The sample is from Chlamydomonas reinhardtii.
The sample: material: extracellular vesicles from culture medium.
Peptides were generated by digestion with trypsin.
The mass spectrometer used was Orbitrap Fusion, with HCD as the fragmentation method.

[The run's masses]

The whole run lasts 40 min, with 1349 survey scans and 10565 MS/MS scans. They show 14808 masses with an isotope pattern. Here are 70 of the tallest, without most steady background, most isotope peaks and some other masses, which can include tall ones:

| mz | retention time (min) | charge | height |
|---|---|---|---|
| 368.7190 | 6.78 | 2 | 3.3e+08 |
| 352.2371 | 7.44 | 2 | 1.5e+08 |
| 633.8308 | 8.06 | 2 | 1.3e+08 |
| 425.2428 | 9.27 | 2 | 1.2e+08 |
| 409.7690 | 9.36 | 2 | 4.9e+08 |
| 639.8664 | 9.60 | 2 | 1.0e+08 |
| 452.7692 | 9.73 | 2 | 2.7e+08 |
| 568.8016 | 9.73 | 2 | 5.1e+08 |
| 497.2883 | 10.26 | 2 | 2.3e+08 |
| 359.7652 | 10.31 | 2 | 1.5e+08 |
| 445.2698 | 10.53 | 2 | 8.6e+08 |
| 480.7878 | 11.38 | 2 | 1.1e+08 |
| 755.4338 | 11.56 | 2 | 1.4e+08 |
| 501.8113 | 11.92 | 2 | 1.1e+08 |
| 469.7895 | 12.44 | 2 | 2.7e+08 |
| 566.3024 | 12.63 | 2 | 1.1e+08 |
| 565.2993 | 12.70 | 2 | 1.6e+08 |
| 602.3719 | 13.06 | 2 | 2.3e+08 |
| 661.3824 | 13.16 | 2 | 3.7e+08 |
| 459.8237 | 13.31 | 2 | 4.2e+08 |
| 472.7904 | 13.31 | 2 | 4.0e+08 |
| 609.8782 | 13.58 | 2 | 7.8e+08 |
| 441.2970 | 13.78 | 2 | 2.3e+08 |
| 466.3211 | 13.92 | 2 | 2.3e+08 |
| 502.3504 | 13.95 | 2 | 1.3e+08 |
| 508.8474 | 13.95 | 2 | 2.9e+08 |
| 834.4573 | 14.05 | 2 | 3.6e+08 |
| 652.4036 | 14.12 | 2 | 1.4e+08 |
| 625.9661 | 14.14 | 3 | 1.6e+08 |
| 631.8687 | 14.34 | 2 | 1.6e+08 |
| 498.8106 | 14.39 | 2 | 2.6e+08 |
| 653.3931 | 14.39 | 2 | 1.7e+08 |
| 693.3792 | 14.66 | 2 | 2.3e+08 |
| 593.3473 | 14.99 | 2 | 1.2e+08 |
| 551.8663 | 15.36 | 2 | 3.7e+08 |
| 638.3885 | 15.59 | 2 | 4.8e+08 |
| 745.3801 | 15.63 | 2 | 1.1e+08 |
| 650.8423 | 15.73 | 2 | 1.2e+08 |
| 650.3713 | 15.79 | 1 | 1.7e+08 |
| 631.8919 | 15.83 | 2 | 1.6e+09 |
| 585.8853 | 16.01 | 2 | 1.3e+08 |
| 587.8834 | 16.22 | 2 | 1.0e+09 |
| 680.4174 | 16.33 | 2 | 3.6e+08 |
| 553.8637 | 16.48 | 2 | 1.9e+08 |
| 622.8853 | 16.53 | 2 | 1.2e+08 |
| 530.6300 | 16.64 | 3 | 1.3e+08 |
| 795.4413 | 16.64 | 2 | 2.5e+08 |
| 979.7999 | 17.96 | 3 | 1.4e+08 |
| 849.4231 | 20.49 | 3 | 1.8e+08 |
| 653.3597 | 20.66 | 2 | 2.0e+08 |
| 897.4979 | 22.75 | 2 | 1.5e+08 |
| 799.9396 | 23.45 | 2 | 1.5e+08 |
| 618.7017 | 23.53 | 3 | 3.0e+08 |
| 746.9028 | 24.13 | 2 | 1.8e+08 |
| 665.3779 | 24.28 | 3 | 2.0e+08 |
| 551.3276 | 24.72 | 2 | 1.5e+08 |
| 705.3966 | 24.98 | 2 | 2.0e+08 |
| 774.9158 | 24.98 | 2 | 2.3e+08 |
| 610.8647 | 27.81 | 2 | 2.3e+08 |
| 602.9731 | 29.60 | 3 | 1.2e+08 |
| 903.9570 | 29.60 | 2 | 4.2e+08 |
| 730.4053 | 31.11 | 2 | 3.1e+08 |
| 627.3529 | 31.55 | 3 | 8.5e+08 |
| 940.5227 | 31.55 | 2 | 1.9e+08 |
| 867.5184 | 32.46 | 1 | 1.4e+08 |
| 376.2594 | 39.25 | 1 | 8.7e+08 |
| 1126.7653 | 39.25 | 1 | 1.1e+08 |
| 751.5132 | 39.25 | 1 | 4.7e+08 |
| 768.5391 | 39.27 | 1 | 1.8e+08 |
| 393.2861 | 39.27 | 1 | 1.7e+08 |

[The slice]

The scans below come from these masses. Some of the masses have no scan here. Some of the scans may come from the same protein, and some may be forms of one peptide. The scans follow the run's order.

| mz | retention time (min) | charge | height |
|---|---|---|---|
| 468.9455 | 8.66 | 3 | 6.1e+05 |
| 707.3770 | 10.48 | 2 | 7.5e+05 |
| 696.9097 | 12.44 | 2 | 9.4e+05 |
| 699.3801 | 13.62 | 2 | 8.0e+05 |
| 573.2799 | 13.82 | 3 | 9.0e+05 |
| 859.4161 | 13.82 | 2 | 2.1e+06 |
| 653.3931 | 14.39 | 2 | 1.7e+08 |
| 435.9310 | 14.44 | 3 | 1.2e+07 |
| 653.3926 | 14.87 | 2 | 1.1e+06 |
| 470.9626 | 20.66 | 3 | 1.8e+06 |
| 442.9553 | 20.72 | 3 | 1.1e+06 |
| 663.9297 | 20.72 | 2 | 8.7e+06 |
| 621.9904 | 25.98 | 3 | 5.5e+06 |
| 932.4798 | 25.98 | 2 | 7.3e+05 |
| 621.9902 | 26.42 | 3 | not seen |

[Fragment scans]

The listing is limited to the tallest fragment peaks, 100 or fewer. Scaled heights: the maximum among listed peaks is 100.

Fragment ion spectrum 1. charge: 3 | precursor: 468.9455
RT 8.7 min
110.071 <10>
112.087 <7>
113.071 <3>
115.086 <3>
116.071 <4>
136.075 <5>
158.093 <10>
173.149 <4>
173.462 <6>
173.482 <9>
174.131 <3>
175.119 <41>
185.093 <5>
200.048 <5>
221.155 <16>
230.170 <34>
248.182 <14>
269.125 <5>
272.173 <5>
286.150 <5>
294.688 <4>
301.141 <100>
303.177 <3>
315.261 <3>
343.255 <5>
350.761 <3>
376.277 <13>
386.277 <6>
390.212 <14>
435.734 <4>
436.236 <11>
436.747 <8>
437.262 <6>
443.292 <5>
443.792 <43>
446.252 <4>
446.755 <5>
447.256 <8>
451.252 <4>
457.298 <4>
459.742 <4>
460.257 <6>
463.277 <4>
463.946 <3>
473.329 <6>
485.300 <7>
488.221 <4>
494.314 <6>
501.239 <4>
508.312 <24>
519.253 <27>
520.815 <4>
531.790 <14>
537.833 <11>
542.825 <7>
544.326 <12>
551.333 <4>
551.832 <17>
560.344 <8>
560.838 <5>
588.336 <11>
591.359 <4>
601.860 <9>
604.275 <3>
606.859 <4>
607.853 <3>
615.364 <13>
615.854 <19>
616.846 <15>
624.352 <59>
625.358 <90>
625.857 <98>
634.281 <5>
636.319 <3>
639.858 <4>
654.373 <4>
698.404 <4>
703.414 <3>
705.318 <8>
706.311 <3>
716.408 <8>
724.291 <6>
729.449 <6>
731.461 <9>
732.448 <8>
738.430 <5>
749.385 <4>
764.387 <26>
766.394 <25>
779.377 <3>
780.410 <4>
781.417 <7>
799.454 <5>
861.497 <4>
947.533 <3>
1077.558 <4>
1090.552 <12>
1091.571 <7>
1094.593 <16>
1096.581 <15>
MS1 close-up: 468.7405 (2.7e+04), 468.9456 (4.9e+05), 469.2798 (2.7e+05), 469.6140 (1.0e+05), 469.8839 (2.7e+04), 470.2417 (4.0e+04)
Peaks accounted for:
b4^2	443.792
y1	175.119
tag ion	230.170
y4	519.253
b5^2	508.312
b7^2	615.854
b6^2	551.832
y7^2	531.790
y3	390.212
int K[+229.1629]AD	544.326
y1-NH3	158.093
y6	705.318
b6-H2O^2	542.825
immonium R-NH3	112.087
b3^2	386.277
b1	343.255
y2-NH3	286.150
y5	634.281
b7-H2O^2	606.859
y4-H2O	501.239
a1	315.261
b2^2	350.761
y2	303.177
Top hit: [+229.1629]-LK[+229.1629]ADESQR (prob. 99%)
Protein: EF-hand domain-containing protein (CHLRE_01g040850v5, A0A2K3E7D7)

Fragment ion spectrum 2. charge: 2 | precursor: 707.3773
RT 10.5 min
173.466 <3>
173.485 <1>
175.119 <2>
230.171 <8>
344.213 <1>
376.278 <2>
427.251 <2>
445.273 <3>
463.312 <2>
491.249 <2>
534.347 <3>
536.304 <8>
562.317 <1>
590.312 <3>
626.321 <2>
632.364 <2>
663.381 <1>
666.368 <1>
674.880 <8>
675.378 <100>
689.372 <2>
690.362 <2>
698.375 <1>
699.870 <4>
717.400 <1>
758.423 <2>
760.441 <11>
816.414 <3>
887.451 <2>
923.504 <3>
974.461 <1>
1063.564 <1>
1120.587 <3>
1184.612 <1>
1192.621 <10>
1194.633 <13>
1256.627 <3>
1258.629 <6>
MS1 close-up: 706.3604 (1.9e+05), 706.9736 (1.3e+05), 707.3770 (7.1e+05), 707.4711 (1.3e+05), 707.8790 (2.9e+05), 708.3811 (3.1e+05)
Peaks accounted for:
precursor-CH4SO^2	675.378
y5	760.441
tag ion	230.171
y3	534.347
b4-CH4SO	590.312
y6	923.504
b6-CH4SO	816.414
y1	376.278
b3	491.249
b3-CH4SO	427.251
y2	463.312
b7-CH4SO	887.451
precursor-H2O^2	698.375
y4	663.381
b2	344.213
y8-CH4SO	1063.564
Top hit: [+229.1629]-GGM[+15.9949]YPEASK[+229.1629] (prob. 90%)
Protein: Uncharacterized protein (CHLRE_07g342200v5, A8ITN7)

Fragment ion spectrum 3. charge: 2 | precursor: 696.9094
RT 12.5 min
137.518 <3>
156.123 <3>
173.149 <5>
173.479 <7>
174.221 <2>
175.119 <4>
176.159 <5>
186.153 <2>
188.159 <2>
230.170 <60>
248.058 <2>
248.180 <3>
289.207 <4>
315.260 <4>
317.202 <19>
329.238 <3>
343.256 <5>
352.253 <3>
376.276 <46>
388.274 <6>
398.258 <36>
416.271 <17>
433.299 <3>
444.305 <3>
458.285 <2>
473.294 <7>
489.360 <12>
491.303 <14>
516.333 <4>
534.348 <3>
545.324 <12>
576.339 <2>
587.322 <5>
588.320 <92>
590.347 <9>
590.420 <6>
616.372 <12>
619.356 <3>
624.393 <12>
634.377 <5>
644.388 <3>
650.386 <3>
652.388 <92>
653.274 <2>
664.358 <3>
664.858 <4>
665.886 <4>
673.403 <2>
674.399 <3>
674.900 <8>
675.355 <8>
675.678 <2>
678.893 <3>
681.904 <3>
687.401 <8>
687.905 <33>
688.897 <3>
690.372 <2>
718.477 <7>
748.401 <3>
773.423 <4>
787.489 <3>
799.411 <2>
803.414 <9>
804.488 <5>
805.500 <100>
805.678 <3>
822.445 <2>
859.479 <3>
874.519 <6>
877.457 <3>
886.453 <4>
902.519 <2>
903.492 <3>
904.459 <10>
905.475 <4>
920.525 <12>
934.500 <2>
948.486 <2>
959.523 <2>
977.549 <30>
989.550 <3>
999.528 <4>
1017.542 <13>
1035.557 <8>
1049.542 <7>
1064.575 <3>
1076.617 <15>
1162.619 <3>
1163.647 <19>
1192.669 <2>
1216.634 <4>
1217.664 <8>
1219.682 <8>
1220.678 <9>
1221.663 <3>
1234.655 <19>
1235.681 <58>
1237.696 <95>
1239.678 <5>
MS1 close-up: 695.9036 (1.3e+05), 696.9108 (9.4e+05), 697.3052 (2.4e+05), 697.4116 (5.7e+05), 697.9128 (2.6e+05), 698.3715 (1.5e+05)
Peaks accounted for:
y5	805.500
b4	588.320
tag ion	230.170
y1	376.276
b2-H2O	398.258
precursor-H2O^2	687.905
y7	977.549
b1	317.202
b2	416.271
y8	1076.617
b8	1017.542
y6	920.525
y2	489.360
b7	904.459
b6	803.414
b5	675.355
b3	473.294
a2	388.274
a1	289.207
b8-H2O	999.528
b7-H2O	886.453
y6-NH3	903.492
y5-H2O	787.489
a8	989.550
y6-H2O	902.519
Top hit: [+229.1629]-SVGN[+0.9840]SQTLK[+229.1629] (prob. 99%)
Protein: Uncharacterized protein (CHLRE_07g342200v5, A8ITN7)

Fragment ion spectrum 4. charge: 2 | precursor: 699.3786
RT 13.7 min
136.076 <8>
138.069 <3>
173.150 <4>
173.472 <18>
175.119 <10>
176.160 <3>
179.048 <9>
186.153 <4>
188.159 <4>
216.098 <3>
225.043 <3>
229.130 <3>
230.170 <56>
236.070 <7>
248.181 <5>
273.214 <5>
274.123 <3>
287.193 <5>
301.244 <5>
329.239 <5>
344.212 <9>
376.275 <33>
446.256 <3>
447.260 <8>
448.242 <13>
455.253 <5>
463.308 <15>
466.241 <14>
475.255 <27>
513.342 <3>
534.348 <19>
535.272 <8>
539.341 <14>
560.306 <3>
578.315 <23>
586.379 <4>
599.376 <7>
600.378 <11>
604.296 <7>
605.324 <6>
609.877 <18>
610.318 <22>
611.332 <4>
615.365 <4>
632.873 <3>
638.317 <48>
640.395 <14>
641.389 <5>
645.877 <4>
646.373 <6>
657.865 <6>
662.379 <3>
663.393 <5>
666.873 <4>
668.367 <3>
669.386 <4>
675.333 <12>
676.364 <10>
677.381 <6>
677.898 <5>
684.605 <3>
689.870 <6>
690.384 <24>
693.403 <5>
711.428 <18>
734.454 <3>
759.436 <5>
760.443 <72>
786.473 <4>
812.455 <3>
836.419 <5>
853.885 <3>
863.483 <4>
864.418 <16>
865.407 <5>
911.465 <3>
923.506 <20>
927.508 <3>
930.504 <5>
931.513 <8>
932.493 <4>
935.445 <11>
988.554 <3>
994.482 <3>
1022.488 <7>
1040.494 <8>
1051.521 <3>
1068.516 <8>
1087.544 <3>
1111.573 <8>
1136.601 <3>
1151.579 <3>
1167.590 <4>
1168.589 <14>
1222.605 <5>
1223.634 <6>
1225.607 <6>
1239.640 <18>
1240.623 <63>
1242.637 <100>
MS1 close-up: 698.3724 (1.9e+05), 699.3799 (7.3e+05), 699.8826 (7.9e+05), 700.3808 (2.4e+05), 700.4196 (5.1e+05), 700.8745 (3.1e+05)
Relative to scan 2, the neutral mass is about 16.00 Da lighter. Shared peaks include scan 2's b2, y1, y2, y3, y4, y5 and y6. Shifted by that mass: scan 2's b3 to 475.255.
Peaks accounted for:
y5	760.443
tag ion	230.170
b4	638.317
y1	376.275
b3	475.255
precursor-H2O^2	690.384
y6	923.506
y3	534.348
b6	864.418
y2	463.308
b7	935.445
b2	344.212
y8	1111.573
a3	447.260
immonium Y	136.076
b8	1022.488
y4-NH3	646.373
b1	287.193
a6	836.419
y4	663.393
Top hit: [+229.1629]-GGMYPEASK[+229.1629] (prob. 99%)
Protein: Uncharacterized protein (CHLRE_07g342200v5, A8ITN7)

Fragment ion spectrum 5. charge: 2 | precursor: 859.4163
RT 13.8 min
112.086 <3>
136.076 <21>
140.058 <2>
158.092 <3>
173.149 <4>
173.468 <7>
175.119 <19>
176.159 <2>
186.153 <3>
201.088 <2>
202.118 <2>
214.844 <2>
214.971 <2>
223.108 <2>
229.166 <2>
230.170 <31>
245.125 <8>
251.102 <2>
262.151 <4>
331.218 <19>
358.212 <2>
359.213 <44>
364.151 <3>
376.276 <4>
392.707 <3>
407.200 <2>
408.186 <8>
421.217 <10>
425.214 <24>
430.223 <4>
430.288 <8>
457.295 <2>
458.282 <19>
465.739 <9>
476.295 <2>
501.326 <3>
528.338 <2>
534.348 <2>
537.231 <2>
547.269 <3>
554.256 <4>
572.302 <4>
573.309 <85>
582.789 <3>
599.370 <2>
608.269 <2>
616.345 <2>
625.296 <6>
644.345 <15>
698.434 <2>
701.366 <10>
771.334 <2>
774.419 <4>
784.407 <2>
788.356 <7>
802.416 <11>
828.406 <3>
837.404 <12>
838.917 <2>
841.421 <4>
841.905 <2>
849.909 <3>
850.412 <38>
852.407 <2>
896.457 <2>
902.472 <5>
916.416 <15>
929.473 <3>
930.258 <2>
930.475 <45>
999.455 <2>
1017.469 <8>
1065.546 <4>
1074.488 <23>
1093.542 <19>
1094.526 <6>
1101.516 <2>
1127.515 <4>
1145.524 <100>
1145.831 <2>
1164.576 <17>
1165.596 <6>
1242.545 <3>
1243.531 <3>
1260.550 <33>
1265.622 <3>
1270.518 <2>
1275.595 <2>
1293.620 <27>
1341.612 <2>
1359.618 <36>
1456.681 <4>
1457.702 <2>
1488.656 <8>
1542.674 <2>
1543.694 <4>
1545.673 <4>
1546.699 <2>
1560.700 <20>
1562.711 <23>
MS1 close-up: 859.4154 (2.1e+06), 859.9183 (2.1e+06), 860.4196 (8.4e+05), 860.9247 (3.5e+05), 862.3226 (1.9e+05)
Peaks accounted for:
y11	1145.524
b3	573.309
b8	930.475
b1	359.213
precursor-H2O^2	850.412
y13	1359.618
y12	1260.550
tag ion	230.170
b11	1293.620
y3	425.214
y10	1074.488
immonium Y	136.076
y1	175.119
b9	1093.542
a1	331.218
b2	458.282
b10	1164.576
y8	916.416
b4	644.345
b6	802.416
b5	701.366
y9	1017.469
y2-NH3	245.125
a2	430.288
y3-NH3	408.186
y6	788.356
y5	625.296
y11-H2O	1127.515
a9	1065.546
y4	554.256
a6	774.419
b7-H2O	841.421
y2	262.151
b12	1456.681
y12-NH3	1243.531
y1-NH3	158.092
int YAE	364.151
a11	1265.622
immonium R-NH3	112.086
y12-H2O	1242.545
y5-NH3	608.269
int AE	201.088
y4-NH3	537.231
int YS	251.102
int YS-CO	223.108
b6-H2O	784.407
b11-H2O	1275.595
y13-H2O	1341.612
y3-H2O	407.200
y9-H2O	999.455
y6-NH3	771.334
Top hit: [+229.1629]-EVDAGTGAYAEYSR (prob. 99%)
Protein: EF-hand domain-containing protein (CHLRE_01g040850v5, A0A2K3E7D7)

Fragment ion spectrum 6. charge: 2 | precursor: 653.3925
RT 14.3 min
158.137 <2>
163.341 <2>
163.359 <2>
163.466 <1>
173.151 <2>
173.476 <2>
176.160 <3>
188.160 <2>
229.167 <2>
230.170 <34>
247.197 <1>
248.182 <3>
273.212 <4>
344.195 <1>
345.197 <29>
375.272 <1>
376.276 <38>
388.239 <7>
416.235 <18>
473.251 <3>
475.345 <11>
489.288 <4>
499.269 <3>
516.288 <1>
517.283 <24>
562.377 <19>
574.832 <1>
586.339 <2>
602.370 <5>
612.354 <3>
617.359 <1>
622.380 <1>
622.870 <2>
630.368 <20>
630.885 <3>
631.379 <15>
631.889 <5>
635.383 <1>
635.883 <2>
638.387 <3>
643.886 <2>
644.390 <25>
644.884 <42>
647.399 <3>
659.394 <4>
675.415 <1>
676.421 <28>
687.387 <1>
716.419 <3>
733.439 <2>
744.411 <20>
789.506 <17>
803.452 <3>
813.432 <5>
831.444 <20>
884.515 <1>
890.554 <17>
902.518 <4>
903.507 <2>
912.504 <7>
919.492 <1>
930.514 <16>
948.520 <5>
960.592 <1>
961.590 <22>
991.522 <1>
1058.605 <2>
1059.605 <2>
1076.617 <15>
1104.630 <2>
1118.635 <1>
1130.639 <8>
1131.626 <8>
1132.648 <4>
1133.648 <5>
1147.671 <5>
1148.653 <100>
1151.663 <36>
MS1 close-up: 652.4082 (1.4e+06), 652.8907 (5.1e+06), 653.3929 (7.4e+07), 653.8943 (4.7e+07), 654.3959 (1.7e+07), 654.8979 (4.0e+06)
Peaks accounted for:
precursor-NH3^2	644.884
y1	376.276
tag ion	230.170
b1	345.197
y4	676.421
precursor-H2O^2	644.390
b3	517.283
y7	961.590
b5	744.411
b6	831.444
b4	630.368
y3	562.377
b2	416.235
y5	789.506
y6	890.554
b7	930.514
y2	475.345
a2	388.239
b7-H2O	912.504
a4	602.370
b6-H2O	813.432
a7	902.518
y4-NH3	659.394
a3	489.288
a6	803.452
a5	716.419
b4-H2O	612.354
b3-H2O	499.269
Top hit: [+229.1629]-DATLNSVK[+229.1629] (prob. 99%)
Protein: Uncharacterized protein (CHLRE_10g463370v5, A0A2K3DC16)

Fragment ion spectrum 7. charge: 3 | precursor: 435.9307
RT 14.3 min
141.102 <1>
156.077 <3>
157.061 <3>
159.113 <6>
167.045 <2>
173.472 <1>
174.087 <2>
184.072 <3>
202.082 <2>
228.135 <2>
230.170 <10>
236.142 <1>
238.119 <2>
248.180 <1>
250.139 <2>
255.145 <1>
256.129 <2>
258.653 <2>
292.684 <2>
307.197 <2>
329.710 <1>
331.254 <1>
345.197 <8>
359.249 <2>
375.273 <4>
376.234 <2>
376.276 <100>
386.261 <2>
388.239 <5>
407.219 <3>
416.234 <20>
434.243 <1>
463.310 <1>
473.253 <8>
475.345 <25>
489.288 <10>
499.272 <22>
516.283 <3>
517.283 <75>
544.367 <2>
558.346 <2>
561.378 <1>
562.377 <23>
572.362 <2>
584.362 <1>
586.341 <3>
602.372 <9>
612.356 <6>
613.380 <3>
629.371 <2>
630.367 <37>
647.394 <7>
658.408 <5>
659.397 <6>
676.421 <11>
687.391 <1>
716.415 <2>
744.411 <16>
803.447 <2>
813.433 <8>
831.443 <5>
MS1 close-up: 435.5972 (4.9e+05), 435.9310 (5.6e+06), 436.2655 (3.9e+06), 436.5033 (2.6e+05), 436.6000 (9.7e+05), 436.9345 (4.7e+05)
The same neutral mass as scan 6, in a different charge state and at about the same time. The peaks in common include that scan's b3, b4, b5, b6, y1, y2, y3 and y4.
Peaks accounted for:
y1	376.276
b3	517.283
b4	630.367
y2	475.345
y3	562.377
b3-H2O	499.272
b2	416.234
b5	744.411
y4	676.421
a3	489.288
tag ion	230.170
a4	602.372
b6-H2O	813.433
b1	345.197
y4-NH3	659.397
b4-H2O	612.356
b6	831.443
y4-H2O	658.408
a2	388.239
int NS-H2O	184.072
int LN	228.135
a5	716.415
int NS	202.082
y1-NH3	359.249
a6	803.447
int NS-CO	174.087
y3-H2O	544.367
y4-H2O^2	329.710
Top hit: [+229.1629]-DATLNSVK[+229.1629] (prob. 99%)
Protein: Uncharacterized protein (CHLRE_10g463370v5, A0A2K3DC16)

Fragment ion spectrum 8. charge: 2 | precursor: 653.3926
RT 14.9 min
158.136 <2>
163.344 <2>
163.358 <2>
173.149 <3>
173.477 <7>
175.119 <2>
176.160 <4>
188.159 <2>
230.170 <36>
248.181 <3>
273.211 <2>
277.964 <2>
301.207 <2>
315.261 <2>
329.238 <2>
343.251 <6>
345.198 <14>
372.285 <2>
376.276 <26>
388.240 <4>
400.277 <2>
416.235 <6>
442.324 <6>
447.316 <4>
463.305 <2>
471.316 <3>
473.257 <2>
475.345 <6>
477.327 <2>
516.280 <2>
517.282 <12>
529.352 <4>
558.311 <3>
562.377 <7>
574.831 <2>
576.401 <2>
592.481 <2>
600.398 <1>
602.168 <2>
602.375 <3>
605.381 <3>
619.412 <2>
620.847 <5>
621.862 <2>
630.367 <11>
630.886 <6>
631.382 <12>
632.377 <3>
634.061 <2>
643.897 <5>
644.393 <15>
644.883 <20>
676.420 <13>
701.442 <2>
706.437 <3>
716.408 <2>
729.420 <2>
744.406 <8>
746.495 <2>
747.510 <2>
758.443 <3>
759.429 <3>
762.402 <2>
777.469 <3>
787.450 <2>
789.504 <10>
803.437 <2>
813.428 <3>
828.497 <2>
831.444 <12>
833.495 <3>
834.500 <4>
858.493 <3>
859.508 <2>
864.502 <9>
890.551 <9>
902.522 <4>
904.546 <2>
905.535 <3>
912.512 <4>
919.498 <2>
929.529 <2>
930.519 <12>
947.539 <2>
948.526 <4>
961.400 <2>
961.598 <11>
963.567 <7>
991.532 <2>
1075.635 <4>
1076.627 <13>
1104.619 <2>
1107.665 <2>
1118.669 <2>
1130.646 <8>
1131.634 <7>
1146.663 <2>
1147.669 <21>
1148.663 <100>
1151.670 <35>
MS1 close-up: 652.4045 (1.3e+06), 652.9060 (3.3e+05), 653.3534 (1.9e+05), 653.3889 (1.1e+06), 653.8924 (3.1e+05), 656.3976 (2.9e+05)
Same precursor as scan 6. Shared peaks include that scan's b7, y1, y2, y3, y4, y5, y6 and y7.
Peaks accounted for:
tag ion	230.170
y1	376.276
precursor-NH3^2	644.883
precursor-H2O^2	644.393
b1	345.198
y4	676.420
b3	517.282
b7	930.519
b6	831.444
b4	630.367
y7	961.598
y5	789.504
y6	890.551
b5	744.406
y3	562.377
y2	475.345
b2	416.235
a2	388.240
a7	902.522
a4	602.375
b6-H2O	813.428
Top hit: [+229.1629]-DATLNSVK[+229.1629] (prob. 99%)
Protein: Uncharacterized protein (CHLRE_10g463370v5, A0A2K3DC16)

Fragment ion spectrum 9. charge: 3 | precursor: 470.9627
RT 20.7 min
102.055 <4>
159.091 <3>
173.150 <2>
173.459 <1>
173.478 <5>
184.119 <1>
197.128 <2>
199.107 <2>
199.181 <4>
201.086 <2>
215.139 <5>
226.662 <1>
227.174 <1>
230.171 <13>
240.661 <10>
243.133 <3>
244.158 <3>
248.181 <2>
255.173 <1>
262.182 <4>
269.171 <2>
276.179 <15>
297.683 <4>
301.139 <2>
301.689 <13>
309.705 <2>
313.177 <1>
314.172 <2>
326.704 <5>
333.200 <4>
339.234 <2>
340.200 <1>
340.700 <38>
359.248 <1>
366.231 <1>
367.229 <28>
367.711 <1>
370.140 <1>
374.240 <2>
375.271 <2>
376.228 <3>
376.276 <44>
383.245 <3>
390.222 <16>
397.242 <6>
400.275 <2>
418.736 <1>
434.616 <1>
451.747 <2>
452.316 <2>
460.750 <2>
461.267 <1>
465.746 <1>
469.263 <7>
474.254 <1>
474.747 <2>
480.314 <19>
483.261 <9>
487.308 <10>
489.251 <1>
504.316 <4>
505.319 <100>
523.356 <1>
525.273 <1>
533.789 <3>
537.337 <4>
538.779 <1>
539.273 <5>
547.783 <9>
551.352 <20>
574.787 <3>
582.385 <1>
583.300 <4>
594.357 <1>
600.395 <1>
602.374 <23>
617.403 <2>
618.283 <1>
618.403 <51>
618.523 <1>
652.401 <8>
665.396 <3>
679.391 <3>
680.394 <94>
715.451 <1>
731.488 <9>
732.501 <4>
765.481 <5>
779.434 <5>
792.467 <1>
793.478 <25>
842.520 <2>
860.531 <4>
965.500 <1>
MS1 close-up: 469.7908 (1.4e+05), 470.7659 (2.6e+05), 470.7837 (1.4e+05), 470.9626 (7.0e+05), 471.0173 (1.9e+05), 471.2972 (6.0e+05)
Peaks accounted for:
y2	505.319
b4	680.394
y3	618.403
y1	376.276
b4^2	340.700
b1	367.229
b5	793.478
b3	551.352
b2	480.314
b3^2	276.179
tag ion	230.171
y2-H2O	487.308
b2^2	240.661
y4	731.488
a4	652.401
b5^2	397.242
a5	765.481
int EI-CO	215.139
y5	860.531
int II-CO	199.181
immonium E	102.055
int EI	243.133
y2-H2O^2	244.158
y5-H2O	842.520
y3^2	309.705
int AE	201.086
a2	452.316
a1	339.234
int LAE	314.172
y3-H2O	600.395
int II	227.174
a3	523.356
y1-NH3	359.248
b1^2	184.119
Top hit: [+229.1629]-HLAEIIEK[+229.1629] (prob. 99%)
Protein: Uncharacterized protein (CHLRE_07g342200v5, A8ITN7)

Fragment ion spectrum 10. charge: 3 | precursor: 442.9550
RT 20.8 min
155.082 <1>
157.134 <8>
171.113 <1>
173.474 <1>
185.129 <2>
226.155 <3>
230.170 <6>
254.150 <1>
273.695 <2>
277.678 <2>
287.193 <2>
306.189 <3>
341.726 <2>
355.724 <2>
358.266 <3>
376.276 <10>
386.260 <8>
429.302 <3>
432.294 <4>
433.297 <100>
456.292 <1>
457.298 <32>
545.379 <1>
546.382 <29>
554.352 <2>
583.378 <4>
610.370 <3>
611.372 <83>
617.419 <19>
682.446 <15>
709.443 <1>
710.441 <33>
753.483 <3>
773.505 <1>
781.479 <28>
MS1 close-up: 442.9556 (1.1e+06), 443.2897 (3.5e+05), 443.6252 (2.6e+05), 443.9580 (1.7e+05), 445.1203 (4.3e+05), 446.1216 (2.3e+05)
Peaks accounted for:
y2	433.297
b5	611.372
b6	710.441
b3	457.298
y3	546.382
b7	781.479
y4	617.419
a6	682.446
y1	376.276
int AL-CO	157.134
b2	386.260
tag ion	230.170
a5	583.378
a7	753.483
a3	429.302
a2	358.266
y3^2	273.695
int AL	185.129
b4	554.352
b1	287.193
int VA	171.113
y6	773.505
int PG	155.082
int PGV	254.150
Top hit: [+229.1629]-GVAPGVALGK[+229.1629] (prob. 99%)
Protein: Uncharacterized protein (CHLRE_16g691450v5, A0A2K3CSK3)

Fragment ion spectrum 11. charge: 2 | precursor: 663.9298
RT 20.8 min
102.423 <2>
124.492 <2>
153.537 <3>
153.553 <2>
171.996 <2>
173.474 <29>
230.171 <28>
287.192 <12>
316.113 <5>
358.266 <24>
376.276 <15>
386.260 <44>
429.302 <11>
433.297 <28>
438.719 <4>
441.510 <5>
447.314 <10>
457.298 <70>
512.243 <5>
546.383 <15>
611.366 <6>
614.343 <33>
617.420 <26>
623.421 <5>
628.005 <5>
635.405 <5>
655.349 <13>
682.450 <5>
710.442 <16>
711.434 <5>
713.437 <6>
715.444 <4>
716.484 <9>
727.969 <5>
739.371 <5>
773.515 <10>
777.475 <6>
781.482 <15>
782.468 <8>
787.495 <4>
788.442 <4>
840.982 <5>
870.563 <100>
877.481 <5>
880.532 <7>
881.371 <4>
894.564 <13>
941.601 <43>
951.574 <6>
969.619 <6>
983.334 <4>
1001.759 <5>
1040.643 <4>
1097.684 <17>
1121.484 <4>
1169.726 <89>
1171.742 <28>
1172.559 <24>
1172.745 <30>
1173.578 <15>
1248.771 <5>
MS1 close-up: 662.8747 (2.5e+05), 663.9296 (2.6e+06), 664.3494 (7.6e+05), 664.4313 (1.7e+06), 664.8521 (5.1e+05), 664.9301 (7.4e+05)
The same neutral mass as scan 10, at another charge and at about the same time. Recurring here: that scan's b5, b6, b7, y1, y2, y3, y4 and y6.
Peaks accounted for:
y7	870.563
b3	457.298
b2	386.260
y8	941.601
tag ion	230.171
y2	433.297
y4	617.420
a2	358.266
b6	710.442
b7	781.482
y1	376.276
y3	546.383
b8	894.564
b1	287.192
a3	429.302
y6	773.515
y5	716.484
b5	611.366
b9	951.574
a6	682.450
Top hit: [+229.1629]-GVAPGVALGK[+229.1629] (prob. 99%)
Protein: Uncharacterized protein (CHLRE_16g691450v5, A0A2K3CSK3)

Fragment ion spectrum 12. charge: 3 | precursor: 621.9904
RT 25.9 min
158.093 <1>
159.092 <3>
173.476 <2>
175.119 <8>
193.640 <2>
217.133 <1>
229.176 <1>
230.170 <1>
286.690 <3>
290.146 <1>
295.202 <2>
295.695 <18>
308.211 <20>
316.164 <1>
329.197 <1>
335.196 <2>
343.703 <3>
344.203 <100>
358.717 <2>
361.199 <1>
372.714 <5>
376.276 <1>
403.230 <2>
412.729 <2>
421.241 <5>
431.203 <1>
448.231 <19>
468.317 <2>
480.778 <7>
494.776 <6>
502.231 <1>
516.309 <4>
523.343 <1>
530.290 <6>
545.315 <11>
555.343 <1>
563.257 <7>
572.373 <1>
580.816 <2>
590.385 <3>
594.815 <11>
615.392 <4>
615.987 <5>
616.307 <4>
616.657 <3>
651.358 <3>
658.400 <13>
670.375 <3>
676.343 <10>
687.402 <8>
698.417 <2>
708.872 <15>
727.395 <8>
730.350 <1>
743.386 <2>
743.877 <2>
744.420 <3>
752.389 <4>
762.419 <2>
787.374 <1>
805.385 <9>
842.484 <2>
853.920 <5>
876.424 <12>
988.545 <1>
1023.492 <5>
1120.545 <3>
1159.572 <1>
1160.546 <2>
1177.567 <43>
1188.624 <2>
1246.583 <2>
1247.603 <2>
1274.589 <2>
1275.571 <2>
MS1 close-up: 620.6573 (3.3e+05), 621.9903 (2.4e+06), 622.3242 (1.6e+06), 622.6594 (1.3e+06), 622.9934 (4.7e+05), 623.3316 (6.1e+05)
Peaks accounted for:
b4^2	344.203
y10	1177.567
y3	448.231
b11^2	708.872
y7	876.424
b9^2	594.815
y5	676.343
y6	805.385
y1	175.119
b4	687.402
b5-NH3	727.395
y4	563.257
b8^2	530.290
b7^2	494.776
b6^2	421.241
y8	1023.492
b5^2	372.714
precursor-H2O^3	615.987
b12^2	752.389
immonium W	159.092
y9	1120.545
b5	744.420
b4-NH3	670.375
b3^2	286.690
b10^2	651.358
y10-NH3	1160.546
b6-NH3^2	412.729
y11-H2O	1274.589
b9	1188.624
b4-H2O^2	335.196
b12-H2O^2	743.386
y11-NH3	1275.571
b2-NH3	468.317
b1^2	193.640
b12-NH3^2	743.877
y1-NH3	158.093
b7	988.545
tag ion	230.170
y3-NH3	431.203
int PFA	316.164
y2	361.199
int IDSW	502.231
b3-NH3	555.343
y6-H2O	787.374
b3	572.373
Top hit: [+229.1629]-RVSN[+0.9840]GPFAEIDSWR (prob. 99%)
Protein: Uncharacterized protein (CHLRE_10g463370v5, A0A2K3DC16)

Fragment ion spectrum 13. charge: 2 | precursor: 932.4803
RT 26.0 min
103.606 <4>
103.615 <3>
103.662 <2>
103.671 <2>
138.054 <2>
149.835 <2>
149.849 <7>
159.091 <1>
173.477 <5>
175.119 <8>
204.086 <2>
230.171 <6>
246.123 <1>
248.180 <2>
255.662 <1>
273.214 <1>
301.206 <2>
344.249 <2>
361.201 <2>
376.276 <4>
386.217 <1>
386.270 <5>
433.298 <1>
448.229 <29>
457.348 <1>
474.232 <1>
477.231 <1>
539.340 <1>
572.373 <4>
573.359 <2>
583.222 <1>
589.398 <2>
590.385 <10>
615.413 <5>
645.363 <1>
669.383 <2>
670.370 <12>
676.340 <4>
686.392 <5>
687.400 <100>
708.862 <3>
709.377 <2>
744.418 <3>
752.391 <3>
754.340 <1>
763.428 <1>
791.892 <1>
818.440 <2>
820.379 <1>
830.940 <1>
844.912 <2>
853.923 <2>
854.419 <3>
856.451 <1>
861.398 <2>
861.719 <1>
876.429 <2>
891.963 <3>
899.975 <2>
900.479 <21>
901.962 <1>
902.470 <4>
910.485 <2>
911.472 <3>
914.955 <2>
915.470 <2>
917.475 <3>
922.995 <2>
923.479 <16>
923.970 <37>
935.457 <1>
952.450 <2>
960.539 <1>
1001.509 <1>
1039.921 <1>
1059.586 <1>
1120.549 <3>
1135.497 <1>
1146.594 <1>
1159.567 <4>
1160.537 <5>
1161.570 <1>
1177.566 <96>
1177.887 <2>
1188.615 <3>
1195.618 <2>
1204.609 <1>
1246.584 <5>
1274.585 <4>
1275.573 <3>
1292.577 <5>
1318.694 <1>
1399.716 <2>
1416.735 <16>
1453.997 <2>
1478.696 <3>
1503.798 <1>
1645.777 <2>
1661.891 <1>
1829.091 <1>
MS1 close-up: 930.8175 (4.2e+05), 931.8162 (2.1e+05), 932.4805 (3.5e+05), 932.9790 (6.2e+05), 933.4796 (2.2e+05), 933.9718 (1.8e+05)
Same neutral mass as scan 12, in a different charge state and at about the same time. Shared peaks include scan 12's b12^2, y1, y2, y3, y5, y7, y9 and y10.
Peaks accounted for:
b4	687.400
y10	1177.566
precursor-NH3^2	923.970
y3	448.229
b11	1416.735
precursor-H2O^2	923.479
b4-NH3	670.370
y1	175.119
tag ion	230.171
y10-NH3	1160.537
b1	386.270
y11	1292.577
y5	676.340
y11-H2O	1274.585
b3	572.373
y10-H2O	1159.567
b9	1188.615
b11^2	708.862
b5	744.418
y11-NH3	1275.573
y9	1120.549
b12^2	752.391
y13	1478.696
b11-NH3	1399.716
y7	876.429
y2	361.201
b4-H2O	669.383
immonium W	159.091
b8	1059.586
a2	457.348
Top hit: [+229.1629]-RVSN[+0.9840]GPFAEIDSWR (prob. 99%)
Protein: Uncharacterized protein (CHLRE_10g463370v5, A0A2K3DC16)

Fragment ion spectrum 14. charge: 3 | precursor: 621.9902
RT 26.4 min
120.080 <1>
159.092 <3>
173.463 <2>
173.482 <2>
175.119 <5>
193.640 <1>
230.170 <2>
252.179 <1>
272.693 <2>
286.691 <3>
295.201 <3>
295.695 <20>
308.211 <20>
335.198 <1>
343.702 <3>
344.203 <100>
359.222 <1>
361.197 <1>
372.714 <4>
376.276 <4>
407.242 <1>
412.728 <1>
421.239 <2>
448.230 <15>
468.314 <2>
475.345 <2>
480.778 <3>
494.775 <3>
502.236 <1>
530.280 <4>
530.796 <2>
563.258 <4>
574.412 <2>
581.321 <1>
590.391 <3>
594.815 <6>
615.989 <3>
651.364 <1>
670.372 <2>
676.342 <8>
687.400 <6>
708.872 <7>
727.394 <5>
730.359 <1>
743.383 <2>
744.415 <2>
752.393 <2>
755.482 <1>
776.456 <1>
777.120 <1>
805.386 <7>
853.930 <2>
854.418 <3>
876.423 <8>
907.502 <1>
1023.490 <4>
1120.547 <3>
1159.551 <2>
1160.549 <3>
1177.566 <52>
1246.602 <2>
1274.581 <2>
Same precursor as scan 12. Shared peaks include that scan's y3, y4, y5, y6, y7, y8, y9 and y10.
Peaks accounted for:
b4^2	344.203
y10	1177.566
y3	448.230
y7	876.423
y5	676.342
b11^2	708.872
y6	805.386
b9^2	594.815
b4	687.400
y1	175.119
b5-NH3	727.394
b5^2	372.714
y4	563.258
y8	1023.490
y10-NH3	1160.549
precursor-H2O^3	615.989
y9	1120.547
b7^2	494.775
b3^2	286.691
immonium W	159.092
b6^2	421.239
y10-H2O	1159.551
y11-H2O	1274.581
b12^2	752.393
b2-NH3	468.314
b5	744.415
b12-H2O^2	743.383
tag ion	230.170
b4-NH3	670.372
b10^2	651.364
immonium F	120.080
b1^2	193.640
y2	361.197
b6-NH3^2	412.728
b4-H2O^2	335.198
Top hit: [+229.1629]-RVSN[+0.9840]GPFAEIDSWR (prob. 99%)
Protein: Uncharacterized protein (CHLRE_10g463370v5, A0A2K3DC16)

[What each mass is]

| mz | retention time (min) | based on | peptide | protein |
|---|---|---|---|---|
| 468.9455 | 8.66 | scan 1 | [+229.1629]-LK[+229.1629]ADESQR | EF-hand domain-containing protein (A0A2K3E7D7) |
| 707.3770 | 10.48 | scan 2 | [+229.1629]-GGM[+15.9949]YPEASK[+229.1629] | Uncharacterized protein (A8ITN7) |
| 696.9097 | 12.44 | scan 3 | [+229.1629]-SVGN[+0.9840]SQTLK[+229.1629] | Uncharacterized protein (A8ITN7) |
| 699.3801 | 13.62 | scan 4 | [+229.1629]-GGMYPEASK[+229.1629] | Uncharacterized protein (A8ITN7) |
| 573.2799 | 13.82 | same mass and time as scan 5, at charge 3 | [+229.1629]-EVDAGTGAYAEYSR | EF-hand domain-containing protein (A0A2K3E7D7) |
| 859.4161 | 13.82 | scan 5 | [+229.1629]-EVDAGTGAYAEYSR | EF-hand domain-containing protein (A0A2K3E7D7) |
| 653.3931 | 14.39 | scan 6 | [+229.1629]-DATLNSVK[+229.1629] | Uncharacterized protein (A0A2K3DC16) |
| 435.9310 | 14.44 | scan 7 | [+229.1629]-DATLNSVK[+229.1629] | Uncharacterized protein (A0A2K3DC16) |
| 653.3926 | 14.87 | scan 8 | [+229.1629]-DATLNSVK[+229.1629] | Uncharacterized protein (A0A2K3DC16) |
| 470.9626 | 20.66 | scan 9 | [+229.1629]-HLAEIIEK[+229.1629] | Uncharacterized protein (A8ITN7) |
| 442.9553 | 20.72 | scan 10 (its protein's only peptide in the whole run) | [+229.1629]-GVAPGVALGK[+229.1629] | Uncharacterized protein (A0A2K3CSK3) (rests on one peptide) |
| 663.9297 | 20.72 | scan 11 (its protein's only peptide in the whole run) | [+229.1629]-GVAPGVALGK[+229.1629] | Uncharacterized protein (A0A2K3CSK3) (rests on one peptide) |
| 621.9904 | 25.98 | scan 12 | [+229.1629]-RVSN[+0.9840]GPFAEIDSWR | Uncharacterized protein (A0A2K3DC16) |
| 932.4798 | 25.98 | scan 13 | [+229.1629]-RVSN[+0.9840]GPFAEIDSWR | Uncharacterized protein (A0A2K3DC16) |
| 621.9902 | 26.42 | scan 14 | [+229.1629]-RVSN[+0.9840]GPFAEIDSWR | Uncharacterized protein (A0A2K3DC16) |

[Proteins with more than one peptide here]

- Scans 1 and 5: 2 peptides of EF-hand domain-containing protein (CHLRE_01g040850v5, A0A2K3E7D7). These scans cover residues 1318-1325 and 1551-1564 of its 2022 residues.
- Scans 2, 3, 4 and 9: 3 peptides of Uncharacterized protein (CHLRE_07g342200v5, A8ITN7). These scans cover residues 94-102, 199-206 and 227-235 of its 647 residues.
- Scans 6, 7, 8, 12, 13 and 14: 2 peptides of Uncharacterized protein (CHLRE_10g463370v5, A0A2K3DC16). These scans cover residues 69-76 and 183-196 of its 380 residues.